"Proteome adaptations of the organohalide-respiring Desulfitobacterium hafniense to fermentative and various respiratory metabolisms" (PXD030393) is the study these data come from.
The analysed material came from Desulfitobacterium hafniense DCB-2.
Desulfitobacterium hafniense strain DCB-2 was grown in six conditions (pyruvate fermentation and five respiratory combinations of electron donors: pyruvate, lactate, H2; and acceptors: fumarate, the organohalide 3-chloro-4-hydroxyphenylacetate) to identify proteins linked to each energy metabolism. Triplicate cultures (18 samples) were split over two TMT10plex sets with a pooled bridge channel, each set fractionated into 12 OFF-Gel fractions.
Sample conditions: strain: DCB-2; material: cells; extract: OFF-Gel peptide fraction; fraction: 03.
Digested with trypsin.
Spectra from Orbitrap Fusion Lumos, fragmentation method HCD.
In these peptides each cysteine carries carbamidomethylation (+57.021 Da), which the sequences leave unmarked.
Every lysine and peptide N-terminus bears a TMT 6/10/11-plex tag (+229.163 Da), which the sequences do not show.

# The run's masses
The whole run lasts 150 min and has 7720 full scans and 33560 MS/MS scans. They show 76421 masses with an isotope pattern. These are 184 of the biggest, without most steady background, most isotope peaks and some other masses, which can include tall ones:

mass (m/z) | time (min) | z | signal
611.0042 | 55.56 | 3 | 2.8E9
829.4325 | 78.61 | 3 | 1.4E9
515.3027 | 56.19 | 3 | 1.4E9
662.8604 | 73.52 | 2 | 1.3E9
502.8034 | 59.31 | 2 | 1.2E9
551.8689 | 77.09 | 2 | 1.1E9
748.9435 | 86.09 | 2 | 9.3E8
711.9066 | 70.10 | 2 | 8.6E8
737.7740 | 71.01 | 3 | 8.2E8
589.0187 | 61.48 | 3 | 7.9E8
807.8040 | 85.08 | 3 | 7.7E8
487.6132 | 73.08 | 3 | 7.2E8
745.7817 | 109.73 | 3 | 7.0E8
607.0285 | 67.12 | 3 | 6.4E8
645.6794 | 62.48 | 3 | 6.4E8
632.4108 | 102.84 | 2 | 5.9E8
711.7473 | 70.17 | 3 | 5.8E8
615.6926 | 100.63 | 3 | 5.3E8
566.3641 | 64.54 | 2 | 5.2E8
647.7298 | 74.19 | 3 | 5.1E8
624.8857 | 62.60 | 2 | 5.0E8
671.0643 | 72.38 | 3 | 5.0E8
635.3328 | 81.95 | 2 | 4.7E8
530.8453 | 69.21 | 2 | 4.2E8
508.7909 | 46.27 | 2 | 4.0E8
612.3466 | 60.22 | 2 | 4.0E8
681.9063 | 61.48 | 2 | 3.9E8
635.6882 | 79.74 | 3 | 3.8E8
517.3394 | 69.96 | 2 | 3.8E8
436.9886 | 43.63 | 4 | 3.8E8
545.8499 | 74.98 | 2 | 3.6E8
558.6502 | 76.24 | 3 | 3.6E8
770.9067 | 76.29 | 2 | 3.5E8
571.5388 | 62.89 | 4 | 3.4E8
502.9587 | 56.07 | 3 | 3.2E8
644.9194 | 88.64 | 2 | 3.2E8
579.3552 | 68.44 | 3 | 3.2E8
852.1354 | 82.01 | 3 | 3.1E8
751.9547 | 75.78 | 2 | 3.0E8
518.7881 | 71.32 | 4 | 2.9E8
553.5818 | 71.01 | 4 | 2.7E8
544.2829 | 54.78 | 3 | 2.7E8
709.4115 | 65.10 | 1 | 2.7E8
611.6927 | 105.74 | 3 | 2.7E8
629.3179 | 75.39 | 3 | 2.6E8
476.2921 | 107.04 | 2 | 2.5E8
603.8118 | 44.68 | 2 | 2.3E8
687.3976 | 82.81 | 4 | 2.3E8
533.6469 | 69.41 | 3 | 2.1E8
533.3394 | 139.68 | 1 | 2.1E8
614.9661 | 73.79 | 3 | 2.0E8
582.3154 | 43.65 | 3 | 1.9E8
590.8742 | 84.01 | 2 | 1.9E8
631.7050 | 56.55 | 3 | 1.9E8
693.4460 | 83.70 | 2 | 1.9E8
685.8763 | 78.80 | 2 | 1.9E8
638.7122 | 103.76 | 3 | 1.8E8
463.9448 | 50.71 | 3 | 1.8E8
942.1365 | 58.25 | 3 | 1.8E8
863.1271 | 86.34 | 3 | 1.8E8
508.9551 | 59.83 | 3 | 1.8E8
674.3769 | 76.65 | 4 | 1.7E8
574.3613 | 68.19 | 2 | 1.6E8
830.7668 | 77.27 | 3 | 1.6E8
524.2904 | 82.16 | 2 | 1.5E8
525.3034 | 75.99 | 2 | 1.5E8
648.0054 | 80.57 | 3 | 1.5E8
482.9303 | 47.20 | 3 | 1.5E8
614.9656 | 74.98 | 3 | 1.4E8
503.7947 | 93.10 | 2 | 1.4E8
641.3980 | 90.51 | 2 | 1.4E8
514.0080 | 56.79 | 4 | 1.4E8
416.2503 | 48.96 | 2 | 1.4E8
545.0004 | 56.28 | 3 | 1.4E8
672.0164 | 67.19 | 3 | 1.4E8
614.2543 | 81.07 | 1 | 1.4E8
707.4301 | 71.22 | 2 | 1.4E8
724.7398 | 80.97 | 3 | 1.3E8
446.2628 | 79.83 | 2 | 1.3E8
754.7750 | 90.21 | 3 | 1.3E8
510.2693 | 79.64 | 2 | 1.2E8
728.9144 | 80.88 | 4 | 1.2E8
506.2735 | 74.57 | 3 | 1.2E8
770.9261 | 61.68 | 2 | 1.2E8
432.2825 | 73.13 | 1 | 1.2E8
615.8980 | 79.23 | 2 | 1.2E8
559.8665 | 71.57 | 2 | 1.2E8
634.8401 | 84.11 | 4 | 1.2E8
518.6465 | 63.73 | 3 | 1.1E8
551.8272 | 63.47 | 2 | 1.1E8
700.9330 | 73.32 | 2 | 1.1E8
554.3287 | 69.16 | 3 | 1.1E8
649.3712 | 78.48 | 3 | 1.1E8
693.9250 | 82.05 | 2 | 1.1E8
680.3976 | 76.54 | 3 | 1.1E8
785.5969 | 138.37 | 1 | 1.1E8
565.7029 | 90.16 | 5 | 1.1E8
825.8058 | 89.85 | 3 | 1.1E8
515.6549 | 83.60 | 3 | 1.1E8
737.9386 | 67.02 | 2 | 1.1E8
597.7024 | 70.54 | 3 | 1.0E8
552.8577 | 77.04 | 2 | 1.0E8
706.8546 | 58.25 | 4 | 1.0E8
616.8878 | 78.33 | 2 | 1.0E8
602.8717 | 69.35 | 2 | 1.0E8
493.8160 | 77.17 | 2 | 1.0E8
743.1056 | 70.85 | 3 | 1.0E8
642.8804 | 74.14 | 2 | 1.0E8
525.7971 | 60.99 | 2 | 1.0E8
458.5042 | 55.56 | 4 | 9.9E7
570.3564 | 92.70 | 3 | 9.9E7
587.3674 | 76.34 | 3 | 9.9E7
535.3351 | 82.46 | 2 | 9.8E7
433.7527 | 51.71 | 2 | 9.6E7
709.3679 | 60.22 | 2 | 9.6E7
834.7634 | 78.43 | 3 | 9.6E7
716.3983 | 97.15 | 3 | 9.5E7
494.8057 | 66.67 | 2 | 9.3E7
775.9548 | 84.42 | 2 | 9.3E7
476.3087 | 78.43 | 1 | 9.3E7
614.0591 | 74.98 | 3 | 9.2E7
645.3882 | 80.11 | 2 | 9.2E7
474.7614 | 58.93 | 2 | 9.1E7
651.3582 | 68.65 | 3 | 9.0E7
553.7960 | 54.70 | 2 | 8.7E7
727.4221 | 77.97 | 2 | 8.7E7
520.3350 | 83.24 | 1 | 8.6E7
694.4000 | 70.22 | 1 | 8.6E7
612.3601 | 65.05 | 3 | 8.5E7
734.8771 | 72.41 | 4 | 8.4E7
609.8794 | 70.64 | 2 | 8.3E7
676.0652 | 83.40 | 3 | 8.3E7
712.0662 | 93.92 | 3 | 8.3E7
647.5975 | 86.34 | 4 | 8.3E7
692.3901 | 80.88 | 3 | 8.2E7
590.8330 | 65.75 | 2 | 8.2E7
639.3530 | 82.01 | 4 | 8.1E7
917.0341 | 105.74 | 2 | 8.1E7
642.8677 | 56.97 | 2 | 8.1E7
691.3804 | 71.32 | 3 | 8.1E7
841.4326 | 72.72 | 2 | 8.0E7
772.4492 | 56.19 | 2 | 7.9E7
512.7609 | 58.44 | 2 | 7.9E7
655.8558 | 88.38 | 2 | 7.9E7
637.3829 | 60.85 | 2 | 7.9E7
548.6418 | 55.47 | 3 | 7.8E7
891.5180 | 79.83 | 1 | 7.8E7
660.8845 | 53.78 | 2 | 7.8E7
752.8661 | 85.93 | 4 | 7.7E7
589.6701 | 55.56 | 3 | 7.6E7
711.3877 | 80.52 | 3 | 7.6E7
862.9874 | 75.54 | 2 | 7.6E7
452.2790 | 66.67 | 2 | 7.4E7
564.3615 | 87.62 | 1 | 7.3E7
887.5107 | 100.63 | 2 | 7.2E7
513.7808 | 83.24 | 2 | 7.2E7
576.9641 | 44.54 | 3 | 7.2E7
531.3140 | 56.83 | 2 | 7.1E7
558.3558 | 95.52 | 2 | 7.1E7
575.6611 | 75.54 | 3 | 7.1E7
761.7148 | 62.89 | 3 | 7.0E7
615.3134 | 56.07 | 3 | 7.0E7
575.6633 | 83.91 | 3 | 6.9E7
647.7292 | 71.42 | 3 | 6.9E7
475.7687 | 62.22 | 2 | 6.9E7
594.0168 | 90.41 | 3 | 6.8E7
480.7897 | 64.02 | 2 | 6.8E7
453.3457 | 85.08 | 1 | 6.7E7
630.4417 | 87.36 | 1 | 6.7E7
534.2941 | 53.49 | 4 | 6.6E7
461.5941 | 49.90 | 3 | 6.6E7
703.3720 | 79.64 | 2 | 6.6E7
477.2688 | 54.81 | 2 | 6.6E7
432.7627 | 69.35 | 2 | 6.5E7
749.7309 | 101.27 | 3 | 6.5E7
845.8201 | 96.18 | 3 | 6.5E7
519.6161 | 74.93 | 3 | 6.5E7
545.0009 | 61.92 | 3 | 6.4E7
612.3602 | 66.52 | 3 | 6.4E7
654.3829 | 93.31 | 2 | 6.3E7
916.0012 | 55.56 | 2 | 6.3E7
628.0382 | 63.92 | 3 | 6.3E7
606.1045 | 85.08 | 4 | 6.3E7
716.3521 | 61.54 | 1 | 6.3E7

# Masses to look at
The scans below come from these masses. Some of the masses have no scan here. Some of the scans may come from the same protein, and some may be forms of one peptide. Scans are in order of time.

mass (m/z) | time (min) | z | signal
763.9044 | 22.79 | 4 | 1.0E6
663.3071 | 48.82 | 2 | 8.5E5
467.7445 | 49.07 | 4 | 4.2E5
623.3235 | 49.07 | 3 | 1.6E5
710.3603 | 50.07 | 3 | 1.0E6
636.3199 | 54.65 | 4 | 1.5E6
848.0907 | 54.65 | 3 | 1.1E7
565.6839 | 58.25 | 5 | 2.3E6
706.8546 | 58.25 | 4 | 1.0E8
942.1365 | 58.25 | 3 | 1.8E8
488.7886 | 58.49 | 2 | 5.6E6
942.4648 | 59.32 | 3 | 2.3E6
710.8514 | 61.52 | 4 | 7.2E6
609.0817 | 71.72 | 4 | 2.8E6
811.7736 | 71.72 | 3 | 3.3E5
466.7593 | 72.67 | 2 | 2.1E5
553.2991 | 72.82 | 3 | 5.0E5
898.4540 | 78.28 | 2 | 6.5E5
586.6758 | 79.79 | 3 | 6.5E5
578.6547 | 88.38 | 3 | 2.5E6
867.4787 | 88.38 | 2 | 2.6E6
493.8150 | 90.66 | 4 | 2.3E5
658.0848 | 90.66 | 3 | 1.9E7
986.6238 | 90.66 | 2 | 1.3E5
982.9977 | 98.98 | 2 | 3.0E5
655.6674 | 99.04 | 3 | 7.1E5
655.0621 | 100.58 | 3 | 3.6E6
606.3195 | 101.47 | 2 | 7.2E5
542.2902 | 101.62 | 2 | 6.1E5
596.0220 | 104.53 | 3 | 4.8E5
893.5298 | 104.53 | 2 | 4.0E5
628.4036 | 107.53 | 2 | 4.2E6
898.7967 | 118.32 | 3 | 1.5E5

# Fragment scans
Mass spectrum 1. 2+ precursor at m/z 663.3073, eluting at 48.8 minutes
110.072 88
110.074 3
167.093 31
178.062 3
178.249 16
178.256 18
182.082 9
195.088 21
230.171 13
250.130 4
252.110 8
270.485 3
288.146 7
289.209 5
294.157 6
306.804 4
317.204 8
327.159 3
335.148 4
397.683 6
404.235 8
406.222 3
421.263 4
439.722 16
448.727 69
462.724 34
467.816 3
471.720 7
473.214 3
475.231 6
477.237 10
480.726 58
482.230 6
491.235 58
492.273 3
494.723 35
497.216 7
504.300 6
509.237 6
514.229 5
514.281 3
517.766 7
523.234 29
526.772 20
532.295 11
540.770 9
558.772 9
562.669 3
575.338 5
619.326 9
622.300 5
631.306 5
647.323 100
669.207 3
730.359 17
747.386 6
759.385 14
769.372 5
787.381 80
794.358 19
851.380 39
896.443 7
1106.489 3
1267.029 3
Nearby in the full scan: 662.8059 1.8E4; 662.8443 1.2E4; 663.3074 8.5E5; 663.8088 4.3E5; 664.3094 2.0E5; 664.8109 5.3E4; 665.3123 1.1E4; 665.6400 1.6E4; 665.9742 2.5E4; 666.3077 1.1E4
Annotated peaks: y1+ +Y (182.082); y4+ +HGV (475.231); b1+ +S (317.204); b2+ +S (404.235); b3+ +Q (532.295); b4+ +D (647.323); b5+ +M(+15.99) (794.358); b6+ +G (851.380); b7++ +H (494.723); b8++ +G (523.234); b3-H2O+ (514.281); b5-CH4SO+ (730.359); b6-CH4SO+ (787.381); b8-H2O++ (514.229); a1+ (289.209); a3+ (504.300); a4+ (619.326); parent-CH4SO++ (631.306); GHG internal (252.110); HGV internal (294.157); imm(H) (110.072); tag ion (230.171)
Ranking:
1. SSQDM(+15.99)GHGVY (prob. 99%)
From: Chemotaxis protein CheA (Dhaf_4155, B8FTS1)

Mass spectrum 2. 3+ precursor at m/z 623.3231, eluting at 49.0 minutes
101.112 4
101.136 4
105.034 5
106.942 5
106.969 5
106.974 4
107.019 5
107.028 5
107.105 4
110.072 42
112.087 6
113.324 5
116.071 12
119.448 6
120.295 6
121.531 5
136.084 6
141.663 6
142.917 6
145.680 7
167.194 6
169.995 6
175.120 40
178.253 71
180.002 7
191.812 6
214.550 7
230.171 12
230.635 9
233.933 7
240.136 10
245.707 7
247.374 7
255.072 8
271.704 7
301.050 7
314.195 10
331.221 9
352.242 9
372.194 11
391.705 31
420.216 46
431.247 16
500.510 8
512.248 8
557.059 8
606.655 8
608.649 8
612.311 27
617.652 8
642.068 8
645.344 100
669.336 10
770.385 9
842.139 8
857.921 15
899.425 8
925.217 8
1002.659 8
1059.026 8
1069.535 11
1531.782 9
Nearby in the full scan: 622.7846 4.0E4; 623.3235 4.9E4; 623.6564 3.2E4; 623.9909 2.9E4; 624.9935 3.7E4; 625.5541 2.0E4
Annotated peaks: y1+ +R (175.120); y2+ +R (331.221); y3++ +E (230.635); y10++ (612.311); b2+ +NS (431.247); b4+ +VD (645.344); b5++ +H (391.705); b6++ +G (420.216); y2-NH3+ (314.195); y5-NH3+ (669.336); y6-NH3+ (770.385); y7-NH3+ (899.425); y9-NH3+ (1069.535); parent-NH3+++ (617.652); PEER internal (512.248); imm(H) (110.072); imm(R-NH3) (112.087); tag ion (230.171)
Ranking:
1. NSVDHGIETPEERR (prob. 99%)
From: Chemotaxis protein CheA (Dhaf_4155, B8FTS1)

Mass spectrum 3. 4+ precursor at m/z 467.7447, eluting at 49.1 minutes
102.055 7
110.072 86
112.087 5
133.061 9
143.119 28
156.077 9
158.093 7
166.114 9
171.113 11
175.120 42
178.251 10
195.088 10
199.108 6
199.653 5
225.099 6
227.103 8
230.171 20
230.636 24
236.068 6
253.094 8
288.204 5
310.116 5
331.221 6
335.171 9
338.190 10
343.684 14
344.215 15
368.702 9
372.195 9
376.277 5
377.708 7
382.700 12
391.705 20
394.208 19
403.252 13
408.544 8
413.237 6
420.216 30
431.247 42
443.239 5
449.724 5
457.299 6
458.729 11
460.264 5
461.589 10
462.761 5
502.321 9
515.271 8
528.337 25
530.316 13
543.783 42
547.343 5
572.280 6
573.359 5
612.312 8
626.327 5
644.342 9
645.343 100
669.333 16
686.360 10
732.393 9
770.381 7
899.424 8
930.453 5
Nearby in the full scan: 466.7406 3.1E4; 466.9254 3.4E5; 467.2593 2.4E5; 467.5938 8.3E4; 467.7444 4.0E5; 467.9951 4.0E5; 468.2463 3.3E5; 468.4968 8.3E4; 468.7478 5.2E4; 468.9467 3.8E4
The same neutral mass as scan 2, in a different charge state and at about the same time. Shared peaks include that scan's b2+, b4+, b5++, b6++, y1+, y2+, y3++ and y10++.
Annotated peaks: y1+ +R (175.120); y2+ +R (331.221); y2++ (166.114); y3+ +E (460.264); y3++ (230.636); y5+ +PE (686.360); y5++ (343.684); y6++ +T (394.208); y7++ +E (458.729); y8++ +I (515.271); y9++ +G (543.783); y10++ +H (612.312); y10+++ (408.544); b1+ +N (344.215); b2+ +S (431.247); b3+ +V (530.316); b4+ +D (645.343); b5++ +H (391.705); b6++ +G (420.216); y1-NH3+ (158.093); y3-NH3+ (443.239); y4-NH3+ (572.280); y5-NH3+ (669.333); y5-NH3++ (335.171); y6-NH3+ (770.381); y7-NH3+ (899.424); y7-H2O++ (449.724); b2-H2O+ (413.237); b5-H2O++ (382.700); a2+ (403.252); a3+ (502.321); GI-CO internal (143.119); GI internal (171.113); HG internal (195.088); TP internal (199.108); DH-CO internal (225.099); PE internal (227.103); DH internal (253.094); DHG internal (310.116); imm(E) (102.055); imm(H) (110.072); imm(R-NH3) (112.087); tag ion (230.171)
Ranking:
1. NSVDHGIETPEERR (prob. 99%)
From: Chemotaxis protein CheA (Dhaf_4155, B8FTS1)

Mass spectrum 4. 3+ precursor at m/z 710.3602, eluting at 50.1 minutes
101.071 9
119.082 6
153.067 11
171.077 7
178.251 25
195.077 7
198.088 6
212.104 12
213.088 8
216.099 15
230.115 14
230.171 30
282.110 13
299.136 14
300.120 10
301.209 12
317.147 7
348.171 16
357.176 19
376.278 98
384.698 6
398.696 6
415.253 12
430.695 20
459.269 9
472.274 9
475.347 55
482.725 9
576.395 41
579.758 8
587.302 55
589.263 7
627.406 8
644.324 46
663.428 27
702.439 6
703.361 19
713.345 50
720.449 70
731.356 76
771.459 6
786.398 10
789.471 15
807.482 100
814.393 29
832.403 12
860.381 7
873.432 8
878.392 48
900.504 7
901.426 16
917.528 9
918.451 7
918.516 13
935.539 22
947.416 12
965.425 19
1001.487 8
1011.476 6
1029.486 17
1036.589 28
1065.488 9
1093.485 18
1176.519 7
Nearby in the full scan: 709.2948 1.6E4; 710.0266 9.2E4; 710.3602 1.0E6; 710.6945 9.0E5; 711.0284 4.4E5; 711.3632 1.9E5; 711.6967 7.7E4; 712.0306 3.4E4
Annotated peaks: y1+ +K (376.278); y2+ +V (475.347); y3+ +T (576.395); y4+ +S (663.428); y5+ +G (720.449); y6+ +S (807.482); y7+ +Q (935.539); y8+ +T (1036.589); b1+ +A (301.209); b2+ +N (415.253); b3+ +G (472.274); b4+ +D (587.302); b5+ +G (644.324); b6+ +S (731.356); b7+ +M(+15.99) (878.392); b8+ +S (965.425); b9+ +Q (1093.485); y5-H2O+ (702.439); y6-H2O+ (789.471); y7-H2O+ (917.528); y7-NH3+ (918.516); y7-H2O++ (459.269); b6-H2O+ (713.345); b7-CH4SO+ (814.393); b7-H2O+ (860.381); b8-CH4SO+ (901.426); b8-H2O+ (947.416); b9-CH4SO+ (1029.486); b10-H2O+ (1176.519); a6+ (703.361); a9+ (1065.488); SQ-H2O internal (198.088); QT-H2O internal (212.104); SQ internal (216.099); QT internal (230.115); SQT-H2O internal (299.136); SQT internal (317.147); imm(Q) (101.071); tag ion (230.171)
Ranking:
1. ANGDGSM(+15.99)SQTQSGSTVK (prob. 99%)
From: Protease 1 (P15636, Achromobacter lyticus), a common contaminant

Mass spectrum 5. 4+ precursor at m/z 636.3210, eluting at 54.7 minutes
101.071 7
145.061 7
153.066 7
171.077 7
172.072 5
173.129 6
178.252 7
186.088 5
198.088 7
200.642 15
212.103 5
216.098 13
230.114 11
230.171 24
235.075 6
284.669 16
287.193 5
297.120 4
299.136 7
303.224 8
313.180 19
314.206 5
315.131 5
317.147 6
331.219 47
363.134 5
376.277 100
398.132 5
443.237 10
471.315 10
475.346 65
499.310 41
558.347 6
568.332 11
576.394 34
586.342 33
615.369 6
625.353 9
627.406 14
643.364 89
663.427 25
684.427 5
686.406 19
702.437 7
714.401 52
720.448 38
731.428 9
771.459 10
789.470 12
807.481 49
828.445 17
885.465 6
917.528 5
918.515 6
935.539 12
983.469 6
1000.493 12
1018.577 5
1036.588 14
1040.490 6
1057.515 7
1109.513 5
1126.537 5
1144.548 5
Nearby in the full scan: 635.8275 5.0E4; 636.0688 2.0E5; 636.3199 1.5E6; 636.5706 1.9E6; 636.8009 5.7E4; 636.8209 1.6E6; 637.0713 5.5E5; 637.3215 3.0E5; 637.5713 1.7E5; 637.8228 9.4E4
Relative to scan 4, the neutral mass is about 413.20 Da heavier. Shared peaks include that scan's y1+, y2+, y3+, y4+, y5+, y6+, y7+ and y8+. Moved by the same mass: that scan's b1+ to 714.401 (b6+ here), b2+ to 828.445 (b7+ here), b3+ to 885.465 (b8+ here), b4+ to 1000.493 (b9+ here), b5+ to 1057.515 (b10+ here).
Annotated peaks: y1+ +K (376.277); y2+ +V (475.346); y3+ +T (576.394); y4+ +S (663.427); y5+ +G (720.448); y6+ +S (807.481); y7+ +Q (935.539); y8+ +T (1036.588); b1+ +T (331.219); b3+ +PA (499.310); b4+ +S (586.342); b5+ +G (643.364); b6+ +A (714.401); b7+ +N (828.445); b8+ +G (885.465); b9+ +D (1000.493); b10+ +G (1057.515); b11+ +S (1144.548); y5-H2O+ (702.437); y6-H2O+ (789.470); y7-H2O+ (917.528); y7-NH3+ (918.515); y8-H2O+ (1018.577); b4-H2O+ (568.332); b5-H2O+ (625.353); b9-NH3+ (983.469); b10-NH3+ (1040.490); b11-H2O+ (1126.537); a1+ (303.224); a3+ (471.315); a4+ (558.347); a5+ (615.369); a6+ (686.406); SG internal (145.061); NG internal (172.072); AN internal (186.088); SQ-H2O internal (198.088); QT-H2O internal (212.103); SQ internal (216.098); QT internal (230.114); SM(+15.99) internal (235.075); SQT-H2O internal (299.136); SQT internal (317.147); M(+15.99)SQ internal (363.134); imm(Q) (101.071); tag ion (230.171)
Ranking:
1. TPASGANGDGSM(+15.99)SQTQSGSTVK (prob. 99%)
From: Protease 1 (P15636, Achromobacter lyticus), a common contaminant

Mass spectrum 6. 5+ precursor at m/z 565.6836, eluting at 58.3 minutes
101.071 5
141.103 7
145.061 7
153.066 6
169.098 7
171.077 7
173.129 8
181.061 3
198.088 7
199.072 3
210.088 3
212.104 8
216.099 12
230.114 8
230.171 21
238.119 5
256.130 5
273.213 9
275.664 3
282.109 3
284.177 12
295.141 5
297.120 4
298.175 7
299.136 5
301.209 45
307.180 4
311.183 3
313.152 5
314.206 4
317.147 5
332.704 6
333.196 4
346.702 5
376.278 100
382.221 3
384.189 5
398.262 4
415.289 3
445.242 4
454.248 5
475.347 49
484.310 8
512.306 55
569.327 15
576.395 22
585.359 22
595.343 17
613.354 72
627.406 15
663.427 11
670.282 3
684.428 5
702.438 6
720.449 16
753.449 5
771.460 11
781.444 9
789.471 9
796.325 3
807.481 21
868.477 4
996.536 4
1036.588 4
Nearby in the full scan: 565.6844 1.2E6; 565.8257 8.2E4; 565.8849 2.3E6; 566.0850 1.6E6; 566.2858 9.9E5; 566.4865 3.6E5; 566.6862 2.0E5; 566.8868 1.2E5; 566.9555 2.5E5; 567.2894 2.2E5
Against scan 5, this peptide measures about 282.13 Da heavier. Recurring here: scan 5's y1+, y2+, y3+, y4+, y5+, y6+ and y8+. Shifted by that mass: that scan's b1+ to 613.354 (b4+ here), b3+ to 781.444 (b6+ here), b4+ to 868.477 (b7+ here), b6+ to 996.536 (b9+ here).
Annotated peaks: y1+ +K (376.278); y2+ +V (475.347); y3+ +T (576.395); y4+ +S (663.427); y5+ +G (720.449); y6+ +S (807.481); y8+ +TQ (1036.588); b1+ +A (301.209); b2+ +P (398.262); b3+ +N (512.306); b4+ +T (613.354); b6+ +PA (781.444); b7+ +S (868.477); b9+ +GA (996.536); y5-H2O+ (702.438); y6-H2O+ (789.471); b4-H2O+ (595.343); a1+ (273.213); a3+ (484.310); a4+ (585.359); a6+ (753.449); PA-CO internal (141.103); SG internal (145.061); PA internal (169.098); NT-H2O internal (198.088); PN internal (212.104); NT internal (216.099); QT internal (230.114); PAS-H2O internal (238.119); PAS internal (256.130); PNT-H2O internal (295.141); SQT-H2O internal (299.136); PNT internal (313.152); SQT internal (317.147); NTPA internal (384.189); imm(Q) (101.071); tag ion (230.171)
Ranking:
1. APNTPASGANGDGSM(+15.99)SQTQSGSTVK (prob. 99%)
From: Protease 1 (P15636, Achromobacter lyticus), a common contaminant

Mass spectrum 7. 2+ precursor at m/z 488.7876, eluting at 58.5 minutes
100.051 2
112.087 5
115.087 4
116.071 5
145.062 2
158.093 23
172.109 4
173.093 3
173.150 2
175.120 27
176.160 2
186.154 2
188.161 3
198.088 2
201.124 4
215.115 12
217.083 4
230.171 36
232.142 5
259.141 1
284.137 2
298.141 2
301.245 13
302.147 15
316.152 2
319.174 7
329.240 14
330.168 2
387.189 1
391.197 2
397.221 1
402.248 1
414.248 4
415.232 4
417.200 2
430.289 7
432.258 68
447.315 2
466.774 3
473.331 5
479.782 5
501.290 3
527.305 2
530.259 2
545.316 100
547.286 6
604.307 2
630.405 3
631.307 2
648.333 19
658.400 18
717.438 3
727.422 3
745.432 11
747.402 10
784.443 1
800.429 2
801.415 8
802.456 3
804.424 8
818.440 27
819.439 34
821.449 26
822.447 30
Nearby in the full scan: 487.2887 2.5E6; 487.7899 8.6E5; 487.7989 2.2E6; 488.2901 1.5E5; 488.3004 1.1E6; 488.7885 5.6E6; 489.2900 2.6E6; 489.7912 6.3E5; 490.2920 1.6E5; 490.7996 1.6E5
Annotated peaks: y1+ +R (175.120); y2+ +G (232.142); y3+ +S (319.174); y4+ +I (432.258); y5+ +D (547.286); y6+ +T (648.333); b1+ +V (329.240); b2+ +T (430.289); b3+ +D (545.316); b4+ +I (658.400); b5+ +S (745.432); b6+ +G (802.456); y1-NH3+ (158.093); y2-NH3+ (215.115); y3-NH3+ (302.147); y4-H2O+ (414.248); y4-NH3+ (415.232); y5-NH3+ (530.259); y6-NH3+ (631.307); b3-H2O+ (527.305); b5-H2O+ (727.422); b6-H2O+ (784.443); a1+ (301.245); a4+ (630.405); a5+ (717.438); parent-H2O++ (479.782); SG internal (145.062); IS internal (201.124); TD internal (217.083); DIS-H2O internal (298.141); DIS internal (316.152); TDI internal (330.168); TDIS internal (417.200); imm(R-NH3) (112.087); tag ion (230.171)
Ranking:
1. VTDISGR (prob. 99%)
From: Chemotaxis protein CheA (Dhaf_4155, B8FTS1)

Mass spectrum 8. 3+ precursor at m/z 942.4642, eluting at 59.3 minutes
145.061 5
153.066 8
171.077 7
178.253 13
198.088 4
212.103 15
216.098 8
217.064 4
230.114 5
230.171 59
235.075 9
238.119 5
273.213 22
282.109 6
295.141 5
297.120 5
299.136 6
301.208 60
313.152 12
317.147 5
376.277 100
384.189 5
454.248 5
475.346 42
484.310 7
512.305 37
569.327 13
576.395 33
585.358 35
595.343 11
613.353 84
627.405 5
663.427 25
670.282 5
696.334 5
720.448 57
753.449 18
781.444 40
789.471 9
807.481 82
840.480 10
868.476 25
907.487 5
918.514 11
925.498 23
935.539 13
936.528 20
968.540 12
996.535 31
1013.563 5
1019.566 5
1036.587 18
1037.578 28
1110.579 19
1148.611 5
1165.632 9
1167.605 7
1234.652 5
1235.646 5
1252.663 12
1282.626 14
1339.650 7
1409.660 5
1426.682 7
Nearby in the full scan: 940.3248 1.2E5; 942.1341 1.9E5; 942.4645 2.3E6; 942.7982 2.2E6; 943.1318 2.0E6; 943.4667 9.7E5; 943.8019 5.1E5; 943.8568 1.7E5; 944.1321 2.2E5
Annotated peaks: y1+ +K (376.277); y2+ +V (475.346); y3+ +T (576.395); y4+ +S (663.427); y5+ +G (720.448); y6+ +S (807.481); y7+ +Q (935.539); y8+ +T (1036.587); y9+ +Q(+0.98) (1165.632); y10+ +S (1252.663); b1+ +A (301.208); b3+ +PN (512.305); b4+ +T (613.353); b6+ +PA (781.444); b7+ +S (868.476); b8+ +G (925.498); b9+ +A (996.535); b10+ +N (1110.579); b11+ +G (1167.605); b12+ +D (1282.626); b13+ +G (1339.650); b14+ +S (1426.682); y6-H2O+ (789.471); y7-NH3+ (918.514); y8-NH3+ (1019.566); y9-NH3+ (1148.611); y10-H2O+ (1234.652); y10-NH3+ (1235.646); b4-H2O+ (595.343); b8-H2O+ (907.487); b14-NH3+ (1409.660); a1+ (273.213); a3+ (484.310); a4+ (585.358); a6+ (753.449); a7+ (840.480); a9+ (968.540); SG internal (145.061); NT-H2O internal (198.088); PN internal (212.103); NT internal (216.098); SM(+15.99)-H2O internal (217.064); TQ internal (230.114); SM(+15.99) internal (235.075); PNT-H2O internal (295.141); TQS-H2O internal (299.136); PNT internal (313.152); TQS internal (317.147); NTPA internal (384.189); tag ion (230.171)
Ranking:
1. APNTPASGANGDGSM(+15.99)SQ(+0.98)TQSGSTVK (prob. 50%)
2. APNTPASGANGDGSM(+15.99)SQTQ(+0.98)SGSTVK (prob. 50%)
The fragments leave the site open.
From: Protease 1 (P15636, Achromobacter lyticus), a common contaminant

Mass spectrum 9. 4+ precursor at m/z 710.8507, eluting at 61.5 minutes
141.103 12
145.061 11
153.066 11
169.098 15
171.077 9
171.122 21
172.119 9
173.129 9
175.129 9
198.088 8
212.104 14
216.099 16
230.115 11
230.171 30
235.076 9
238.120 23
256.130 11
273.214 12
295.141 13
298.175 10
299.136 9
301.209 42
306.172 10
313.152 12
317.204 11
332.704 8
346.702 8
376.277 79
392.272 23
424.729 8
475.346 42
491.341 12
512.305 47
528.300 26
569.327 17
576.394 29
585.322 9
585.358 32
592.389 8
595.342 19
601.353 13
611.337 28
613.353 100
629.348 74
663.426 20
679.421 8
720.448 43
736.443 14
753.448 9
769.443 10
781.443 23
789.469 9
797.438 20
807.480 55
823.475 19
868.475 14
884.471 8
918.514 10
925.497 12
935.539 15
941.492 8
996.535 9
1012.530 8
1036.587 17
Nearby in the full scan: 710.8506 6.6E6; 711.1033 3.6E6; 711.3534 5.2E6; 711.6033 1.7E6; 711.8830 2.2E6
Annotated peaks: y1+ +K (376.277); y2+ +V (475.346); y3+ +T (576.394); y4+ +S (663.426); y5+ +G (720.448); y6+ +S (807.480); y7+ +Q (935.539); y8+ +T (1036.587); b1+ +A (301.209); b3+ +PN (512.305); b4+ +T (613.353); b6+ +P(+15.99)A (797.438); b7+ +S (884.471); b8+ +G (941.492); b9+ +A (1012.530); y6-H2O+ (789.469); y7-NH3+ (918.514); b4-H2O+ (595.342); a1+ (273.214); a4+ (585.358); a6+ (769.443); SG internal (145.061); NT-H2O internal (198.088); PN internal (212.104); NT internal (216.099); QT internal (230.115); SM(+15.99) internal (235.076); PNT-H2O internal (295.141); PNT internal (313.152); tag ion (230.171)
Ranking:
1. APNTP(+15.99)ASGANGDGSM(+15.99)SQTQSGSTVK (prob. 35%)
2. AP(+15.99)NTPASGANGDGSM(+15.99)SQTQSGSTVK (prob. 25%)
The fragments leave the site open.
From: Protease 1 (P15636, Achromobacter lyticus), a common contaminant, if the peptide is right

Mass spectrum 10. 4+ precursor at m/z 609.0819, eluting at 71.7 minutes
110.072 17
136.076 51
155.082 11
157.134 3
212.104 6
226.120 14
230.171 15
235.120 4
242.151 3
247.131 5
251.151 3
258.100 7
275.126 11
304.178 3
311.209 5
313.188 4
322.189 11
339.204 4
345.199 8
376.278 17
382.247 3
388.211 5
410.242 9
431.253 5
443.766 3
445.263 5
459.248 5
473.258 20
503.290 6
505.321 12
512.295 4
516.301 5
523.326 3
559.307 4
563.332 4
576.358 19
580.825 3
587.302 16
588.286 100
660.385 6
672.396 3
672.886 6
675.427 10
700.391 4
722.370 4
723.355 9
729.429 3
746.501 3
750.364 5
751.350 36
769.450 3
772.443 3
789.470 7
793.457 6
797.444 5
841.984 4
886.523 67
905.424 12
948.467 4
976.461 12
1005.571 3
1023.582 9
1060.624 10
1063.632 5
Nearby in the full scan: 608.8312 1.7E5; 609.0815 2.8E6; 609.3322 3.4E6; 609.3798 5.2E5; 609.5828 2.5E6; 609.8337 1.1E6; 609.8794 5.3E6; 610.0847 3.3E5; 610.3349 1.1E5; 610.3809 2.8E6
Annotated peaks: y1+ +K (376.278); y2+ +E (505.321); y3+ +A (576.358); y4+ +V (675.427); y5+ +N (789.470); y6+ +P (886.523); y6++ (443.766); y7+ +H (1023.582); y7++ (512.295); y8++ +H (580.825); y10++ +AI (672.886); y11++ +I (729.429); y13++ +GA (793.457); y14++ +P (841.984); b1+ +D (345.199); b2+ +Q (473.258); b3+ +N(+0.98) (588.286); b4+ +Y (751.350); b6+ +PG (905.424); b7+ +A (976.461); y5-NH3+ (772.443); y7-H2O+ (1005.571); y7-H2O++ (503.290); a2+ (445.263); a4+ (723.355); a7+ (948.467); PG internal (155.082); PN internal (212.104); PGA internal (226.120); HP internal (235.120); GAI internal (242.151); HH-CO internal (247.131); IH internal (251.151); HH internal (275.126); GAIA internal (313.188); AIH internal (322.189); PGAI internal (339.204); IHH internal (388.211); PGAIA internal (410.242); AIHH internal (459.248); PGAIAI internal (523.326); imm(H) (110.072); imm(Y) (136.076); tag ion (230.171)
Ranking:
1. DQN(+0.98)YPGAIAIHHPNVAEK (prob. 95%)
From: Protease 1 (P15636, Achromobacter lyticus), a common contaminant

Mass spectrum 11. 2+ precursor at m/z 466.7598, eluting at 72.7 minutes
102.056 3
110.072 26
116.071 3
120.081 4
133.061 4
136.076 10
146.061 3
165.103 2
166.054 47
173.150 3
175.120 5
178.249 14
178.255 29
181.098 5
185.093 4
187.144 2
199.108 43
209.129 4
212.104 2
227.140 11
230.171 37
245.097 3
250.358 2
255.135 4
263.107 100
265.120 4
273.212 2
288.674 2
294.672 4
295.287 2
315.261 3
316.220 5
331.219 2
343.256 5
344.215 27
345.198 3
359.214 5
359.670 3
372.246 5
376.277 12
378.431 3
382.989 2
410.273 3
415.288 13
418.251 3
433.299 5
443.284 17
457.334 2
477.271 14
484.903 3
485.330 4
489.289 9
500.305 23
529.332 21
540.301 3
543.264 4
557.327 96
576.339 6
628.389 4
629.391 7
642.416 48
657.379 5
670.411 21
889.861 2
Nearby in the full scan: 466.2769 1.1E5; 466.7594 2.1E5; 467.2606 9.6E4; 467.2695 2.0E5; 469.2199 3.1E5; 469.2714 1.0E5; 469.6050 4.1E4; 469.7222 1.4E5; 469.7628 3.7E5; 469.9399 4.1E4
Annotated peaks: y1+ +M(+15.99) (166.054); y2+ +P (263.107); b1+ +N (344.215); b2+ +V (443.284); b3+ +G (500.305); b4+ +G (557.327); b5+ +L (670.411); y1-CH4SO+ (102.056); y2-CH4SO+ (199.108); y2-H2O+ (245.097); b4-NH3+ (540.301); a1+ (316.220); a2+ (415.288); a4+ (529.332); a5+ (642.416); tag ion (230.171)
Ranking:
1. NVGGLPM(+15.99) (prob. 99%)
From: Chemotaxis protein CheA (Dhaf_4155, B8FTS1)

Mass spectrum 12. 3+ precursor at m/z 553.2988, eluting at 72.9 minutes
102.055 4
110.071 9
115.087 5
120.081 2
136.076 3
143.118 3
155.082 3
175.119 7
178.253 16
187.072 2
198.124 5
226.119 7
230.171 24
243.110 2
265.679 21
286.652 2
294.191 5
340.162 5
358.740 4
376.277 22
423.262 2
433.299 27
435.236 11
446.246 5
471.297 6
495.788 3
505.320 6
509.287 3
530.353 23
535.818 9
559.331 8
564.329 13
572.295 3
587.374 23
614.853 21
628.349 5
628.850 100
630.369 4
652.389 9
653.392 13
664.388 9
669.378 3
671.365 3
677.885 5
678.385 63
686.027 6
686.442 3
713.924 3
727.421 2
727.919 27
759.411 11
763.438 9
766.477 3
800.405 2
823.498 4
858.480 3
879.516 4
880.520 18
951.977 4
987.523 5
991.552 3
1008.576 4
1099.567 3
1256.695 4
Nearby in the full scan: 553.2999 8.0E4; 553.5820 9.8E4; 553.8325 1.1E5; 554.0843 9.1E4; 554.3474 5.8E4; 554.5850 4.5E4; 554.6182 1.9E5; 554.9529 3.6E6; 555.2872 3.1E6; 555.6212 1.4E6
Annotated peaks: y1+ +R (175.119); y3+ +PY (435.236); y4+ +H (572.295); y4++ (286.652); y5+ +V (671.365); y6+ +E (800.405); y9+ +AEV (1099.567); b2+ +SE (446.246); b3+ +L (559.331); b4+ +A (630.369); b5+ +E (759.411); b6+ +V (858.480); b7+ +E (987.523); imm(E) (102.055); imm(H) (110.071); imm(Y) (136.076); tag ion (230.171)
Ranking:
1. SELAEVEVHPYR (prob. 90%)
From: Chemotaxis protein CheA (Dhaf_4155, B8FTS1)

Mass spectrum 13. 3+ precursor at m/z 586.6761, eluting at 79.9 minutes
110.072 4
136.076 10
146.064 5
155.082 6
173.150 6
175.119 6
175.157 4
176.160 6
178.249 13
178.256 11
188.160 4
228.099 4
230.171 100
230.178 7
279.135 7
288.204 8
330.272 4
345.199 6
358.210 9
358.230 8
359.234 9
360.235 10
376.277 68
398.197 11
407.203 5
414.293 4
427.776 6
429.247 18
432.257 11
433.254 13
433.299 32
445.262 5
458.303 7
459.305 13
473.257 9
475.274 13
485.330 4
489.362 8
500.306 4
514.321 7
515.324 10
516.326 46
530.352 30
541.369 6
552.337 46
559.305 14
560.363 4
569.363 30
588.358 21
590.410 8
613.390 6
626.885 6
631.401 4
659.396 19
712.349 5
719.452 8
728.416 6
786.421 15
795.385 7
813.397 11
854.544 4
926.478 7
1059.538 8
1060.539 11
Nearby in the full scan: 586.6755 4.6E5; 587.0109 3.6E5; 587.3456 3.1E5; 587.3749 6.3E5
Annotated peaks: y1+ +K (376.277); y2+ +I (489.362); y3+ +T (590.410); y4+ +E (719.452); y8++ (588.358); b4+ (712.349); b5+ +T (813.397); b5++ (407.203); b6+ +L (926.478); y7-NH3++ (515.324); b5-H2O+ (795.385); b5-H2O++ (398.197); imm(H) (110.072); tag ion (230.171)
Ranking:
1. HESETLIETIK (prob. 99%)
From: LemA family protein (Dhaf_2430, B8FU44)

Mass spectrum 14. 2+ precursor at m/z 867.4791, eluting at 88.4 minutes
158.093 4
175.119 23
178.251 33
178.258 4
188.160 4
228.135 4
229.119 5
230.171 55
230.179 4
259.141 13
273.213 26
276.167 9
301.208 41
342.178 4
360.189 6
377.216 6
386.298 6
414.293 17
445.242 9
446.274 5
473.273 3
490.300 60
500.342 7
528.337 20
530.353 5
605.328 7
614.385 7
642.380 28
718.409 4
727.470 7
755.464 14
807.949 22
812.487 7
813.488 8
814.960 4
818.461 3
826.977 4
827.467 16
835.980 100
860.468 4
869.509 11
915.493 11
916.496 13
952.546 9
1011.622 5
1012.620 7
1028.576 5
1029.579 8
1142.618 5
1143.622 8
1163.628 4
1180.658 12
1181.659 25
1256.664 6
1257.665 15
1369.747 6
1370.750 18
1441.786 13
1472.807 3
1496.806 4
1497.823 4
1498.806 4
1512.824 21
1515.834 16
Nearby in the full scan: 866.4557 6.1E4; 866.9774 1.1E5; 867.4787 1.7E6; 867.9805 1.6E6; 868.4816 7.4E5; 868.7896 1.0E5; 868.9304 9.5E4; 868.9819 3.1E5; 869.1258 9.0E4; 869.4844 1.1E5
Annotated peaks: y1+ +R (175.119); y2+ +T (276.167); y3+ +T (377.216); y4+ +I (490.300); y5+ +D (605.328); y6+ +I (718.409); b1+ +A (301.208); b2+ +L (414.293); b3+ +N (528.337); b4+ +N (642.380); b5+ +L (755.464); b6+ +G (812.487); b7+ +G (869.509); y1-NH3+ (158.093); y2-NH3+ (259.141); y3-NH3+ (360.189); y4-NH3+ (473.273); y9-CH4SO+ (915.493); y10-CH4SO+ (1028.576); y11-CH4SO+ (1142.618); y12-CH4SO+ (1256.664); y13-CH4SO+ (1369.747); b8-CH4SO+ (952.546); b10-CH4SO+ (1180.658); a1+ (273.213); a2+ (386.298); a3+ (500.342); a4+ (614.385); a5+ (727.470); LGG internal (228.135); LNN internal (342.178); tag ion (230.171); y9-CH4SO+ isotope (916.496)
Ranking:
1. ALNNLGGM(+15.99)IDITTR (prob. 99%)
From: Chemotaxis protein CheA (Dhaf_4155, B8FTS1)

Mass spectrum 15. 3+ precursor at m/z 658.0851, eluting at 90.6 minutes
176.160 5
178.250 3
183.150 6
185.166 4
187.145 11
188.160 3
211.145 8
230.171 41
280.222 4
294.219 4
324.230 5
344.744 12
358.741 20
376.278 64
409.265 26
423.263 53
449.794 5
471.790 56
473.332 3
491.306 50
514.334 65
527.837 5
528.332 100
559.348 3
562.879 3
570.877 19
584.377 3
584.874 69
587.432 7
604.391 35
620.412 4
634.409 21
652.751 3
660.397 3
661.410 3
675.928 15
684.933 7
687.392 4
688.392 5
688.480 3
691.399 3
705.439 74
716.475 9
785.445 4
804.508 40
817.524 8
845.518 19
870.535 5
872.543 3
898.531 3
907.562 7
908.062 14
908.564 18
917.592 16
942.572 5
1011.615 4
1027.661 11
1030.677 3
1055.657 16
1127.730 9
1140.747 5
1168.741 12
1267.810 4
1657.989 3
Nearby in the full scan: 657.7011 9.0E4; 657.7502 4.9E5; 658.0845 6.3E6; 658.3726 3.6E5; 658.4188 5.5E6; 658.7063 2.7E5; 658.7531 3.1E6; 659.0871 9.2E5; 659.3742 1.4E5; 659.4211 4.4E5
Annotated peaks: y1+ +K (376.278); y2+ +D (491.306); y3+ +I (604.391); y4+ +T (705.439); y5+ +V (804.508); y6+ +L (917.592); y7+ +L (1030.677); y8+ +P (1127.730); b1+ +K (587.432); b1++ (294.219); b2+ +E (716.475); b2++ (358.741); b3+ +E (845.518); b3++ (423.263); b4+ +P (942.572); b4++ (471.790); b5+ +L (1055.657); b5++ (528.332); b6+ +L (1168.741); b6++ (584.874); b7+ +V (1267.810); b7++ (634.409); b8++ +T (684.933); b8-H2O++ (675.928); a2+ (688.480); a3+ (817.524); a5+ (1027.661); a6+ (1140.747); PL-CO internal (183.150); PL internal (211.145); PLL internal (324.230); tag ion (230.171)
Ranking:
1. KEEPLLVTIDK (prob. 99%)
From: ATP-dependent Clp protease ATP-binding subunit ClpX (clpX, B8FVI0)

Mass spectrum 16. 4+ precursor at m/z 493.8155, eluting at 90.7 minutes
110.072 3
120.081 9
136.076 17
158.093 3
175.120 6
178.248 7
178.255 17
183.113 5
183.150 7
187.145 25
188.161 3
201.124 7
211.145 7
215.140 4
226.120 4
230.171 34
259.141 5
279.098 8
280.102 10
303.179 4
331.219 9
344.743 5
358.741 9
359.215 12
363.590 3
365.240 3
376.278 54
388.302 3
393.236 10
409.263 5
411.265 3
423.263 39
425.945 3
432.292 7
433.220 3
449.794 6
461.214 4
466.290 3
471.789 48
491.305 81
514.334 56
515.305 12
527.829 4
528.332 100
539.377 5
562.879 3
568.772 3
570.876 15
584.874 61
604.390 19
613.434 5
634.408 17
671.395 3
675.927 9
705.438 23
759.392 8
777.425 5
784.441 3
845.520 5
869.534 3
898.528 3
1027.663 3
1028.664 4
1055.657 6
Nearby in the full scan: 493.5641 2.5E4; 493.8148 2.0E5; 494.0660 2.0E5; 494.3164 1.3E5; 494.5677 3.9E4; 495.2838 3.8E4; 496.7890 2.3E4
The same neutral mass as scan 15, at another charge and at about the same time. Recurring here: that scan's b5+, b5++, b6++, b7++, y1+, y2+, y3+ and y4+.
Annotated peaks: y1+ +K (376.278); y2+ +D (491.305); y3+ +I (604.390); y4+ +T (705.438); b2++ +KE (358.741); b3+ +E (845.520); b3++ (423.263); b4++ +P (471.789); b5+ +L (1055.657); b5++ (528.332); b6++ +L (584.874); b7++ +V (634.408); b8-H2O++ (675.927); a5+ (1027.663); VT-H2O internal (183.113); PL-CO internal (183.150); TI-CO internal (187.145); VT internal (201.124); PL internal (211.145); TI internal (215.140); tag ion (230.171); a5+ isotope (1028.664)
Ranking:
1. KEEPLLVTIDK (prob. 99%)
From: ATP-dependent Clp protease ATP-binding subunit ClpX (clpX, B8FVI0)

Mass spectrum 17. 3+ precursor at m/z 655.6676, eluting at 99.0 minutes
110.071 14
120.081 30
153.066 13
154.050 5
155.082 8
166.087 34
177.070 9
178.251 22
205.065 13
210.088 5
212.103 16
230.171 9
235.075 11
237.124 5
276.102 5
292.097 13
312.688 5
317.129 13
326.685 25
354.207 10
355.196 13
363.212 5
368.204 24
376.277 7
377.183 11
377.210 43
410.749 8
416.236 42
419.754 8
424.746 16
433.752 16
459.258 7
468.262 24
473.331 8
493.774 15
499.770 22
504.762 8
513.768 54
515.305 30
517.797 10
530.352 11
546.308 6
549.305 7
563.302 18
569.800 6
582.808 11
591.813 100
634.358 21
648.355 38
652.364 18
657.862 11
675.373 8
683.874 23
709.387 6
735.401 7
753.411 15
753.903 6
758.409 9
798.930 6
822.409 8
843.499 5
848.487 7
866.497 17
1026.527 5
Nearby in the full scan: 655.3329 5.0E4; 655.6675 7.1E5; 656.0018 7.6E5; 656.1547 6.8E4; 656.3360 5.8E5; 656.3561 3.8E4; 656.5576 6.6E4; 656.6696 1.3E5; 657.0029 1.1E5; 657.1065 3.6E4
Annotated peaks: y1+ +F (166.087); y2+ +A (237.124); b2+ +AD (416.236); b3+ +V (515.305); b4+ +H (652.364); b4++ (326.685); b5+ +T (753.411); b5++ (377.210); b6+ +I (866.497); b6++ (433.752); b7+ +C (1026.527); b7++ (513.768); b8++ +V (563.302); b9++ +G (591.813); b10++ +L (648.355); b11++ +A (683.874); y4-CH4SO+ (377.183); b4-H2O+ (634.358); b5-H2O+ (735.401); b5-H2O++ (368.204); b6-H2O+ (848.487); b6-H2O++ (424.746); b7-H2O++ (504.762); b9-H2O++ (582.808); b13-H2O++ (753.903); M(+15.99)G-CO internal (177.070); M(+15.99)G internal (205.065); SM(+15.99) internal (235.075); M(+15.99)GA internal (276.102); SM(+15.99)G internal (292.097); CVG internal (317.129); imm(H) (110.071); imm(F) (120.081); tag ion (230.171)
Ranking:
1. ADVHTICVGLAASM(+15.99)GAF (prob. 99%)
From: ATP-dependent Clp protease proteolytic subunit 2 (clpP2, Q24S49)

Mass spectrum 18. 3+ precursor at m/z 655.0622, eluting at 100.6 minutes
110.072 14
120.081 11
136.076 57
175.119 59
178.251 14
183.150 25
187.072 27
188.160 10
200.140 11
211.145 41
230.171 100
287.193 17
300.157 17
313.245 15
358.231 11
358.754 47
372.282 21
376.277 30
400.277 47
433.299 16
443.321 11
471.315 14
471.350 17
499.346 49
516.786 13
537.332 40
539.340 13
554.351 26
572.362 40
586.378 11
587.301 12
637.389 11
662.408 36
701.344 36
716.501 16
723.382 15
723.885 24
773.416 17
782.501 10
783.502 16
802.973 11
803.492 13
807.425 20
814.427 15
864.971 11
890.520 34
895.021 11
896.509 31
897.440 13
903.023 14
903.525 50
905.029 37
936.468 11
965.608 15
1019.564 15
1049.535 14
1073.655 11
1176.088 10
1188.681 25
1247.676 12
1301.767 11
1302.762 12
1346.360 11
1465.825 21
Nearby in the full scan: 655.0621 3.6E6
Annotated peaks: y1+ +R (175.119); y4+ +KIA (716.501); y4++ (358.754); y7+ +EID (1073.655); y7++ (537.332); y8+ +D (1188.681); y9+ +I (1301.767); b1+ +G (287.193); b2+ +I (400.277); b3+ +V (499.346); b4+ +Y (662.408); b6+ +ID (890.520); b7+ +E (1019.564); b9+ +ID (1247.676); b10++ +K (802.973); a2+ (372.282); a3+ (471.350); IDK internal (586.378); imm(Y) (136.076); tag ion (230.171); y9+ isotope (1302.762)
Ranking:
1. GIVYIDEIDKIAR (prob. 99%)
From: ATP-dependent Clp protease ATP-binding subunit ClpX (clpX, B8FVI0)

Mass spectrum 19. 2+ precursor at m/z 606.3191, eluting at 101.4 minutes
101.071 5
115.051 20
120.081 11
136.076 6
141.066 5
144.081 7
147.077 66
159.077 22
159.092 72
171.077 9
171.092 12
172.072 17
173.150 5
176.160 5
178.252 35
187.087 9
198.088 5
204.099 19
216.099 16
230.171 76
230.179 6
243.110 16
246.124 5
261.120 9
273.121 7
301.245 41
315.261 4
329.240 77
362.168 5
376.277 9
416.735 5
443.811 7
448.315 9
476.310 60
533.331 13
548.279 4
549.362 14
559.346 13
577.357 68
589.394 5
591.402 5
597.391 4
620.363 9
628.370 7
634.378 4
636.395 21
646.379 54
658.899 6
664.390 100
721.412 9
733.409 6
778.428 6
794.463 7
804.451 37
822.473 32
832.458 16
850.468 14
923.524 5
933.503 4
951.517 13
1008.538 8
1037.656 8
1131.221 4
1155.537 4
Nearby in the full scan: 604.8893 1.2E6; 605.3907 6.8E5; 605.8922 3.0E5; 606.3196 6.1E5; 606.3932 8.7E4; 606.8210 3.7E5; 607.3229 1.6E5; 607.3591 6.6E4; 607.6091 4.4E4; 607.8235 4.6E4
Annotated peaks: y2+ +GA (147.077); y3+ +G (204.099); y4+ +G (261.120); y5+ +T (362.168); b1+ +V (329.240); b2+ +F (476.310); b3+ +T (577.357); b4+ +S (664.390); b5+ +W (850.468); b6+ +T (951.517); b7+ +G (1008.538); y4-H2O+ (243.110); b3-H2O+ (559.346); b4-H2O+ (646.379); b5-H2O+ (832.458); b6-H2O+ (933.503); a1+ (301.245); a2+ (448.315); a3+ (549.362); a4+ (636.395); a5+ (822.473); a6+ (923.524); GG internal (115.051); TG-H2O internal (141.066); TG internal (159.077); GGG internal (172.072); TGG-H2O internal (198.088); TGG internal (216.099); TGGG internal (273.121); imm(F) (120.081); imm(W) (159.092); tag ion (230.171)
Ranking:
1. VFTSWTGGGA (prob. 99%)
From: Protease 1 (P15636, Achromobacter lyticus), a common contaminant

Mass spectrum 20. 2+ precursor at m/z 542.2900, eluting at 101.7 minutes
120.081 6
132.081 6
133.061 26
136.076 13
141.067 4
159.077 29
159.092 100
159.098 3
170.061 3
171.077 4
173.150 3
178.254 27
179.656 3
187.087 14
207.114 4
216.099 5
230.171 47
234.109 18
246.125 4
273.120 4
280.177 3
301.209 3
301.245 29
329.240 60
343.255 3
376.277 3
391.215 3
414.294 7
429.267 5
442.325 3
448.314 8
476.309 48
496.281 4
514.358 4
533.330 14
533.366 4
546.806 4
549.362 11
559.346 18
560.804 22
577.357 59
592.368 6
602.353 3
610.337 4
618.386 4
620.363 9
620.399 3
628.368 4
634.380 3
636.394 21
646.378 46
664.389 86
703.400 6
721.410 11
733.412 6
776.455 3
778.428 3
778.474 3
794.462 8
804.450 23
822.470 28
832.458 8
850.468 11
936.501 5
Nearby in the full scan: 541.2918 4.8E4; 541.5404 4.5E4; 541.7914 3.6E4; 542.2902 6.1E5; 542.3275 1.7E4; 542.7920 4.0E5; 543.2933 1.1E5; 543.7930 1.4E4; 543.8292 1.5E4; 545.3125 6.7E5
Against scan 19, this peptide measures about 128.06 Da lighter. Shared peaks include scan 19's b1+, b2+, b3+, b4+ and b5+. Shifted by that mass: scan 19's y4+ to 133.061 (y2+ here), y5+ to 234.109 (y3+ here).
Annotated peaks: y2+ +GG (133.061); y3+ +T (234.109); b1+ +V (329.240); b2+ +F (476.309); b3+ +T (577.357); b4+ +S (664.389); b5+ +W (850.468); y3-H2O+ (216.099); b3-H2O+ (559.346); b4-H2O+ (646.378); b5-H2O+ (832.458); a1+ (301.245); a2+ (448.314); a3+ (549.362); a4+ (636.394); a5+ (822.470); TG-H2O internal (141.067); TG internal (159.077); imm(F) (120.081); imm(W) (159.092); tag ion (230.171)
Ranking:
1. VFTSWTGG (prob. 99%)
From: Protease 1 (P15636, Achromobacter lyticus), a common contaminant

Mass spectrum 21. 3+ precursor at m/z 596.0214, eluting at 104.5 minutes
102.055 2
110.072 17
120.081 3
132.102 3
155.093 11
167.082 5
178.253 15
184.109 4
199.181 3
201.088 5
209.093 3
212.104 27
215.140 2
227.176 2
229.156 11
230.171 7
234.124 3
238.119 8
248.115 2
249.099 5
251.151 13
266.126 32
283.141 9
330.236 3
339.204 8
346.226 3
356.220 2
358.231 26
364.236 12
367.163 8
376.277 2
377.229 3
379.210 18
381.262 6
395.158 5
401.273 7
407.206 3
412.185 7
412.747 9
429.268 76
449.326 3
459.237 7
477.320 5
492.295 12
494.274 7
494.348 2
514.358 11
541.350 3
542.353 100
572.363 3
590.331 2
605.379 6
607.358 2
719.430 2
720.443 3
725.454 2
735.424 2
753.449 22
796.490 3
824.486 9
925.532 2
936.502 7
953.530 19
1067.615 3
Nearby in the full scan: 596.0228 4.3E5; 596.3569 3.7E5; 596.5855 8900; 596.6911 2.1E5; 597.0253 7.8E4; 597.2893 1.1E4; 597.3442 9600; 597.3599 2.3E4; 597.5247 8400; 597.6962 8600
Annotated peaks: y1+ +L (132.102); y2+ +P (229.156); y4+ +HQ (494.274); y5+ +I (607.358); y6+ +L (720.443); b1+ +Q (358.231); b2+ +A (429.268); b3+ +L (542.353); b5+ +PN (753.449); b6+ +A (824.486); b7+ +E (953.530); y3-H2O+ (339.204); y5-NH3+ (590.331); b7-NH3+ (936.502); a1+ (330.236); a2+ (401.273); a3+ (514.358); a5+ (725.454); a6+ (796.490); a7+ (925.532); PN-CO internal (184.109); IL-CO internal (199.181); AE internal (201.088); PN internal (212.104); IL internal (227.176); IH internal (251.151); HQ internal (266.126); PNA internal (283.141); EIL internal (356.220); LIH internal (364.236); IHQ internal (379.210); PNAE internal (412.185); ILIH internal (477.320); LIHQ internal (492.295); imm(E) (102.055); imm(H) (110.072); tag ion (230.171)
Ranking:
1. QALPNAEILIHQPL (prob. 99%)
From: ATP-dependent Clp protease proteolytic subunit 2 (clpP2, Q24S49)

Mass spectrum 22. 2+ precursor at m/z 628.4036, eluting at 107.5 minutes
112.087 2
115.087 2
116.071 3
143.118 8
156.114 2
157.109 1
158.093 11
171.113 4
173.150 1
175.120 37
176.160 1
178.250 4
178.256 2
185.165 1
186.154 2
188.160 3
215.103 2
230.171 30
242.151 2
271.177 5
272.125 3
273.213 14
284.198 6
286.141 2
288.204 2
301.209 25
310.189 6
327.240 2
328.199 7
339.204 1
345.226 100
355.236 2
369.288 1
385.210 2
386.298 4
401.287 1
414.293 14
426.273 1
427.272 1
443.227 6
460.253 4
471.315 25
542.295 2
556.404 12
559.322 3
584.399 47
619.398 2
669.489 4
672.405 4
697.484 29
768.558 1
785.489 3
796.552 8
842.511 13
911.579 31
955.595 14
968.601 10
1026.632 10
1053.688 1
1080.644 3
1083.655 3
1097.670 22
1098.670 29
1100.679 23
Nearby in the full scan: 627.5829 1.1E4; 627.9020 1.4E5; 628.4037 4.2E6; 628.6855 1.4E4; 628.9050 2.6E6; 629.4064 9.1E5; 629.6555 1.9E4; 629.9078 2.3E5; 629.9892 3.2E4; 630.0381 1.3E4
Annotated peaks: y1+ +R (175.120); y2+ +L (288.204); y3+ +G (345.226); y4+ +D (460.253); y5+ +V (559.322); y6+ +I (672.405); y7+ +L (785.489); y8+ +G (842.511); y9+ +L (955.595); b1+ +A (301.209); b2+ +L (414.293); b3+ +G (471.315); b4+ +L (584.399); b5+ +I (697.484); b6+ +V (796.552); b7+ +D (911.579); b8+ +G (968.601); y1-H2O+ (157.109); y1-NH3+ (158.093); y2-NH3+ (271.177); y3-NH3+ (328.199); y4-NH3+ (443.227); y5-NH3+ (542.295); a1+ (273.213); a2+ (386.298); a4+ (556.404); a5+ (669.489); a6+ (768.558); parent-H2O++ (619.398); LG-CO internal (143.118); LG internal (171.113); VD internal (215.103); VDG internal (272.125); LGL internal (284.198); DGL internal (286.141); IVDG internal (385.210); imm(R-NH3) (112.087); tag ion (230.171)
Ranking:
1. ALGLIVDGLR (prob. 99%)
From: Chemotaxis protein CheA (Dhaf_4155, B8FTS1)

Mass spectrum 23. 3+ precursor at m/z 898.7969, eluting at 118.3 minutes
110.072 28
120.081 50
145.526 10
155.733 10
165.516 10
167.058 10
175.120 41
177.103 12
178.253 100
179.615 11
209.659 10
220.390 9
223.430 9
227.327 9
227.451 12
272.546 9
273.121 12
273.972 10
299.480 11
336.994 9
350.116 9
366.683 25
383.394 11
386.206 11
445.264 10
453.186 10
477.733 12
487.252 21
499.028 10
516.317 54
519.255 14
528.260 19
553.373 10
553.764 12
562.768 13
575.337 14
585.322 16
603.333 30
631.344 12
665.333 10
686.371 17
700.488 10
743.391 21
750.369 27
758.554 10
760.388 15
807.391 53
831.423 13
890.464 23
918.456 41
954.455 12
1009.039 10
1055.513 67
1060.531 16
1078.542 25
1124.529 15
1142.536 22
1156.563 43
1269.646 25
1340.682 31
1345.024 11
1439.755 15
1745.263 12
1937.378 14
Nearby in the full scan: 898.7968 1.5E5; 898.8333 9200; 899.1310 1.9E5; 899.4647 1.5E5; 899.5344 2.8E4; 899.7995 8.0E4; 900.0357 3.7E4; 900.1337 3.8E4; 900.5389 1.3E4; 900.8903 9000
Annotated peaks: y1+ +R (175.120); y4+ +LLD (516.317); y5+ +D (631.344); y6+ +E (760.388); y7+ +A (831.423); y8+ +S (918.456); y9++ +H (528.260); y10+ +T (1156.563); y11+ +L (1269.646); y12+ +A (1340.682); y13+ +V (1439.755); b3+ +GAS (445.264); b5+ +GT (603.333); b6+ +M(+15.99) (750.369); b7+ +G (807.391); b8+ +F (954.455); b9+ +T (1055.513); b10+ +S (1142.536); y2-NH3+ (273.121); y3-NH3+ (386.206); y9-H2O++ (519.255); b5-H2O+ (585.322); b6-CH4SO+ (686.371); b7-CH4SO+ (743.391); b8-CH4SO+ (890.464); b10-CH4SO+ (1078.542); b10-H2O+ (1124.529); a5+ (575.337); imm(H) (110.072); imm(F) (120.081)
Ranking:
1. GASGTM(+15.99)GFTSIVALTHSAEDLLDR (prob. 99%)
From: Chemotaxis protein CheA (Dhaf_4155, B8FTS1)

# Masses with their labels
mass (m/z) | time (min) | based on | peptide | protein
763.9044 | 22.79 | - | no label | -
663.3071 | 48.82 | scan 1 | SSQDM(+15.99)GHGVY | Chemotaxis protein CheA (B8FTS1)
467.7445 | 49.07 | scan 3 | NSVDHGIETPEERR | Chemotaxis protein CheA (B8FTS1)
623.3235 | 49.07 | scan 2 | NSVDHGIETPEERR | Chemotaxis protein CheA (B8FTS1)
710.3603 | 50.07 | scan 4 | ANGDGSM(+15.99)SQTQSGSTVK | Protease 1 (P15636) of Achromobacter lyticus, a contaminant
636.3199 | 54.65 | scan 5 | TPASGANGDGSM(+15.99)SQTQSGSTVK | Protease 1 (P15636) of Achromobacter lyticus, a contaminant
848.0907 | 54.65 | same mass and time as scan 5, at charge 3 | TPASGANGDGSM(+15.99)SQTQSGSTVK | Protease 1 (P15636) of Achromobacter lyticus, a contaminant
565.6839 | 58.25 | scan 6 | APNTPASGANGDGSM(+15.99)SQTQSGSTVK | Protease 1 (P15636) of Achromobacter lyticus, a contaminant
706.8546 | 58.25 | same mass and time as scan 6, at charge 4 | APNTPASGANGDGSM(+15.99)SQTQSGSTVK | Protease 1 (P15636) of Achromobacter lyticus, a contaminant
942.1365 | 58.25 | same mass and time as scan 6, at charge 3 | APNTPASGANGDGSM(+15.99)SQTQSGSTVK | Protease 1 (P15636) of Achromobacter lyticus, a contaminant
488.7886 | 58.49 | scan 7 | VTDISGR | Chemotaxis protein CheA (B8FTS1)
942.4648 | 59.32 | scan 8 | APNTPASGANGDGSM(+15.99)SQ(+0.98)TQSGSTVK (site uncertain) | Protease 1 (P15636) of Achromobacter lyticus, a contaminant
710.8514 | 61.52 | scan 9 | APNTP(+15.99)ASGANGDGSM(+15.99)SQTQSGSTVK (only a guess) | Protease 1 (P15636) of Achromobacter lyticus, a contaminant, if the peptide is right
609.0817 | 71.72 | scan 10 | DQN(+0.98)YPGAIAIHHPNVAEK | Protease 1 (P15636) of Achromobacter lyticus, a contaminant
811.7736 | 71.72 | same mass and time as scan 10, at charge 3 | DQN(+0.98)YPGAIAIHHPNVAEK | Protease 1 (P15636) of Achromobacter lyticus, a contaminant
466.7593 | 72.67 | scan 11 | NVGGLPM(+15.99) | Chemotaxis protein CheA (B8FTS1)
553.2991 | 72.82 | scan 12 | SELAEVEVHPYR | Chemotaxis protein CheA (B8FTS1)
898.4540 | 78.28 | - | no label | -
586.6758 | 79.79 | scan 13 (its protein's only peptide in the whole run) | HESETLIETIK | LemA family protein (B8FU44) (rests on one peptide)
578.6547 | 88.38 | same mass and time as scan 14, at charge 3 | ALNNLGGM(+15.99)IDITTR | Chemotaxis protein CheA (B8FTS1)
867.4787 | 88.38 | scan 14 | ALNNLGGM(+15.99)IDITTR | Chemotaxis protein CheA (B8FTS1)
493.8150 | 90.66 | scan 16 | KEEPLLVTIDK | clpX
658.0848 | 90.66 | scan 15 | KEEPLLVTIDK | clpX
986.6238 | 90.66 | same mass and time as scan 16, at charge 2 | KEEPLLVTIDK | clpX
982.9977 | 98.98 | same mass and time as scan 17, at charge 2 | ADVHTICVGLAASM(+15.99)GAF | clpP2
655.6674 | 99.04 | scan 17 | ADVHTICVGLAASM(+15.99)GAF | clpP2
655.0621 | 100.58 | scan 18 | GIVYIDEIDKIAR | clpX
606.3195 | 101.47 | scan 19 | VFTSWTGGGA | Protease 1 (P15636) of Achromobacter lyticus, a contaminant
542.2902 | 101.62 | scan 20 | VFTSWTGG | Protease 1 (P15636) of Achromobacter lyticus, a contaminant
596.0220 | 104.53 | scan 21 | QALPNAEILIHQPL | clpP2
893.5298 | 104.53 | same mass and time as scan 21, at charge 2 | QALPNAEILIHQPL | clpP2
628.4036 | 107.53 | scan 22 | ALGLIVDGLR | Chemotaxis protein CheA (B8FTS1)
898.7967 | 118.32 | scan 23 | GASGTM(+15.99)GFTSIVALTHSAEDLLDR | Chemotaxis protein CheA (B8FTS1)

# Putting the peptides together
- Scans 1, 2, 3, 7, 11, 12, 14, 22 and 23: 8 peptides of Chemotaxis protein CheA (Dhaf_4155, B8FTS1). These scans cover residues 60-83, 175-184, 253-264, 459-472, 545-551, 561-574, 624-630 and 670-679 of its 729 residues.
- Scans 4, 5, 6, 8, 10, 19 and 20: 6 peptides of Protease 1 (P15636, Achromobacter lyticus), a common contaminant. These scans cover residues 287-311, 343-360 and 435-444 of its 653 residues. Scan 9 may belong here too.
- Scans 15, 16 and 18: 2 peptides of ATP-dependent Clp protease ATP-binding subunit ClpX (clpX, B8FVI0). These scans cover residues 176-188 and 401-411 of its 421 residues.
- Scans 17 and 21: 2 peptides of ATP-dependent Clp protease proteolytic subunit 2 (clpP2, Q24S49). These scans cover residues 87-103 and 114-127 of its 202 residues.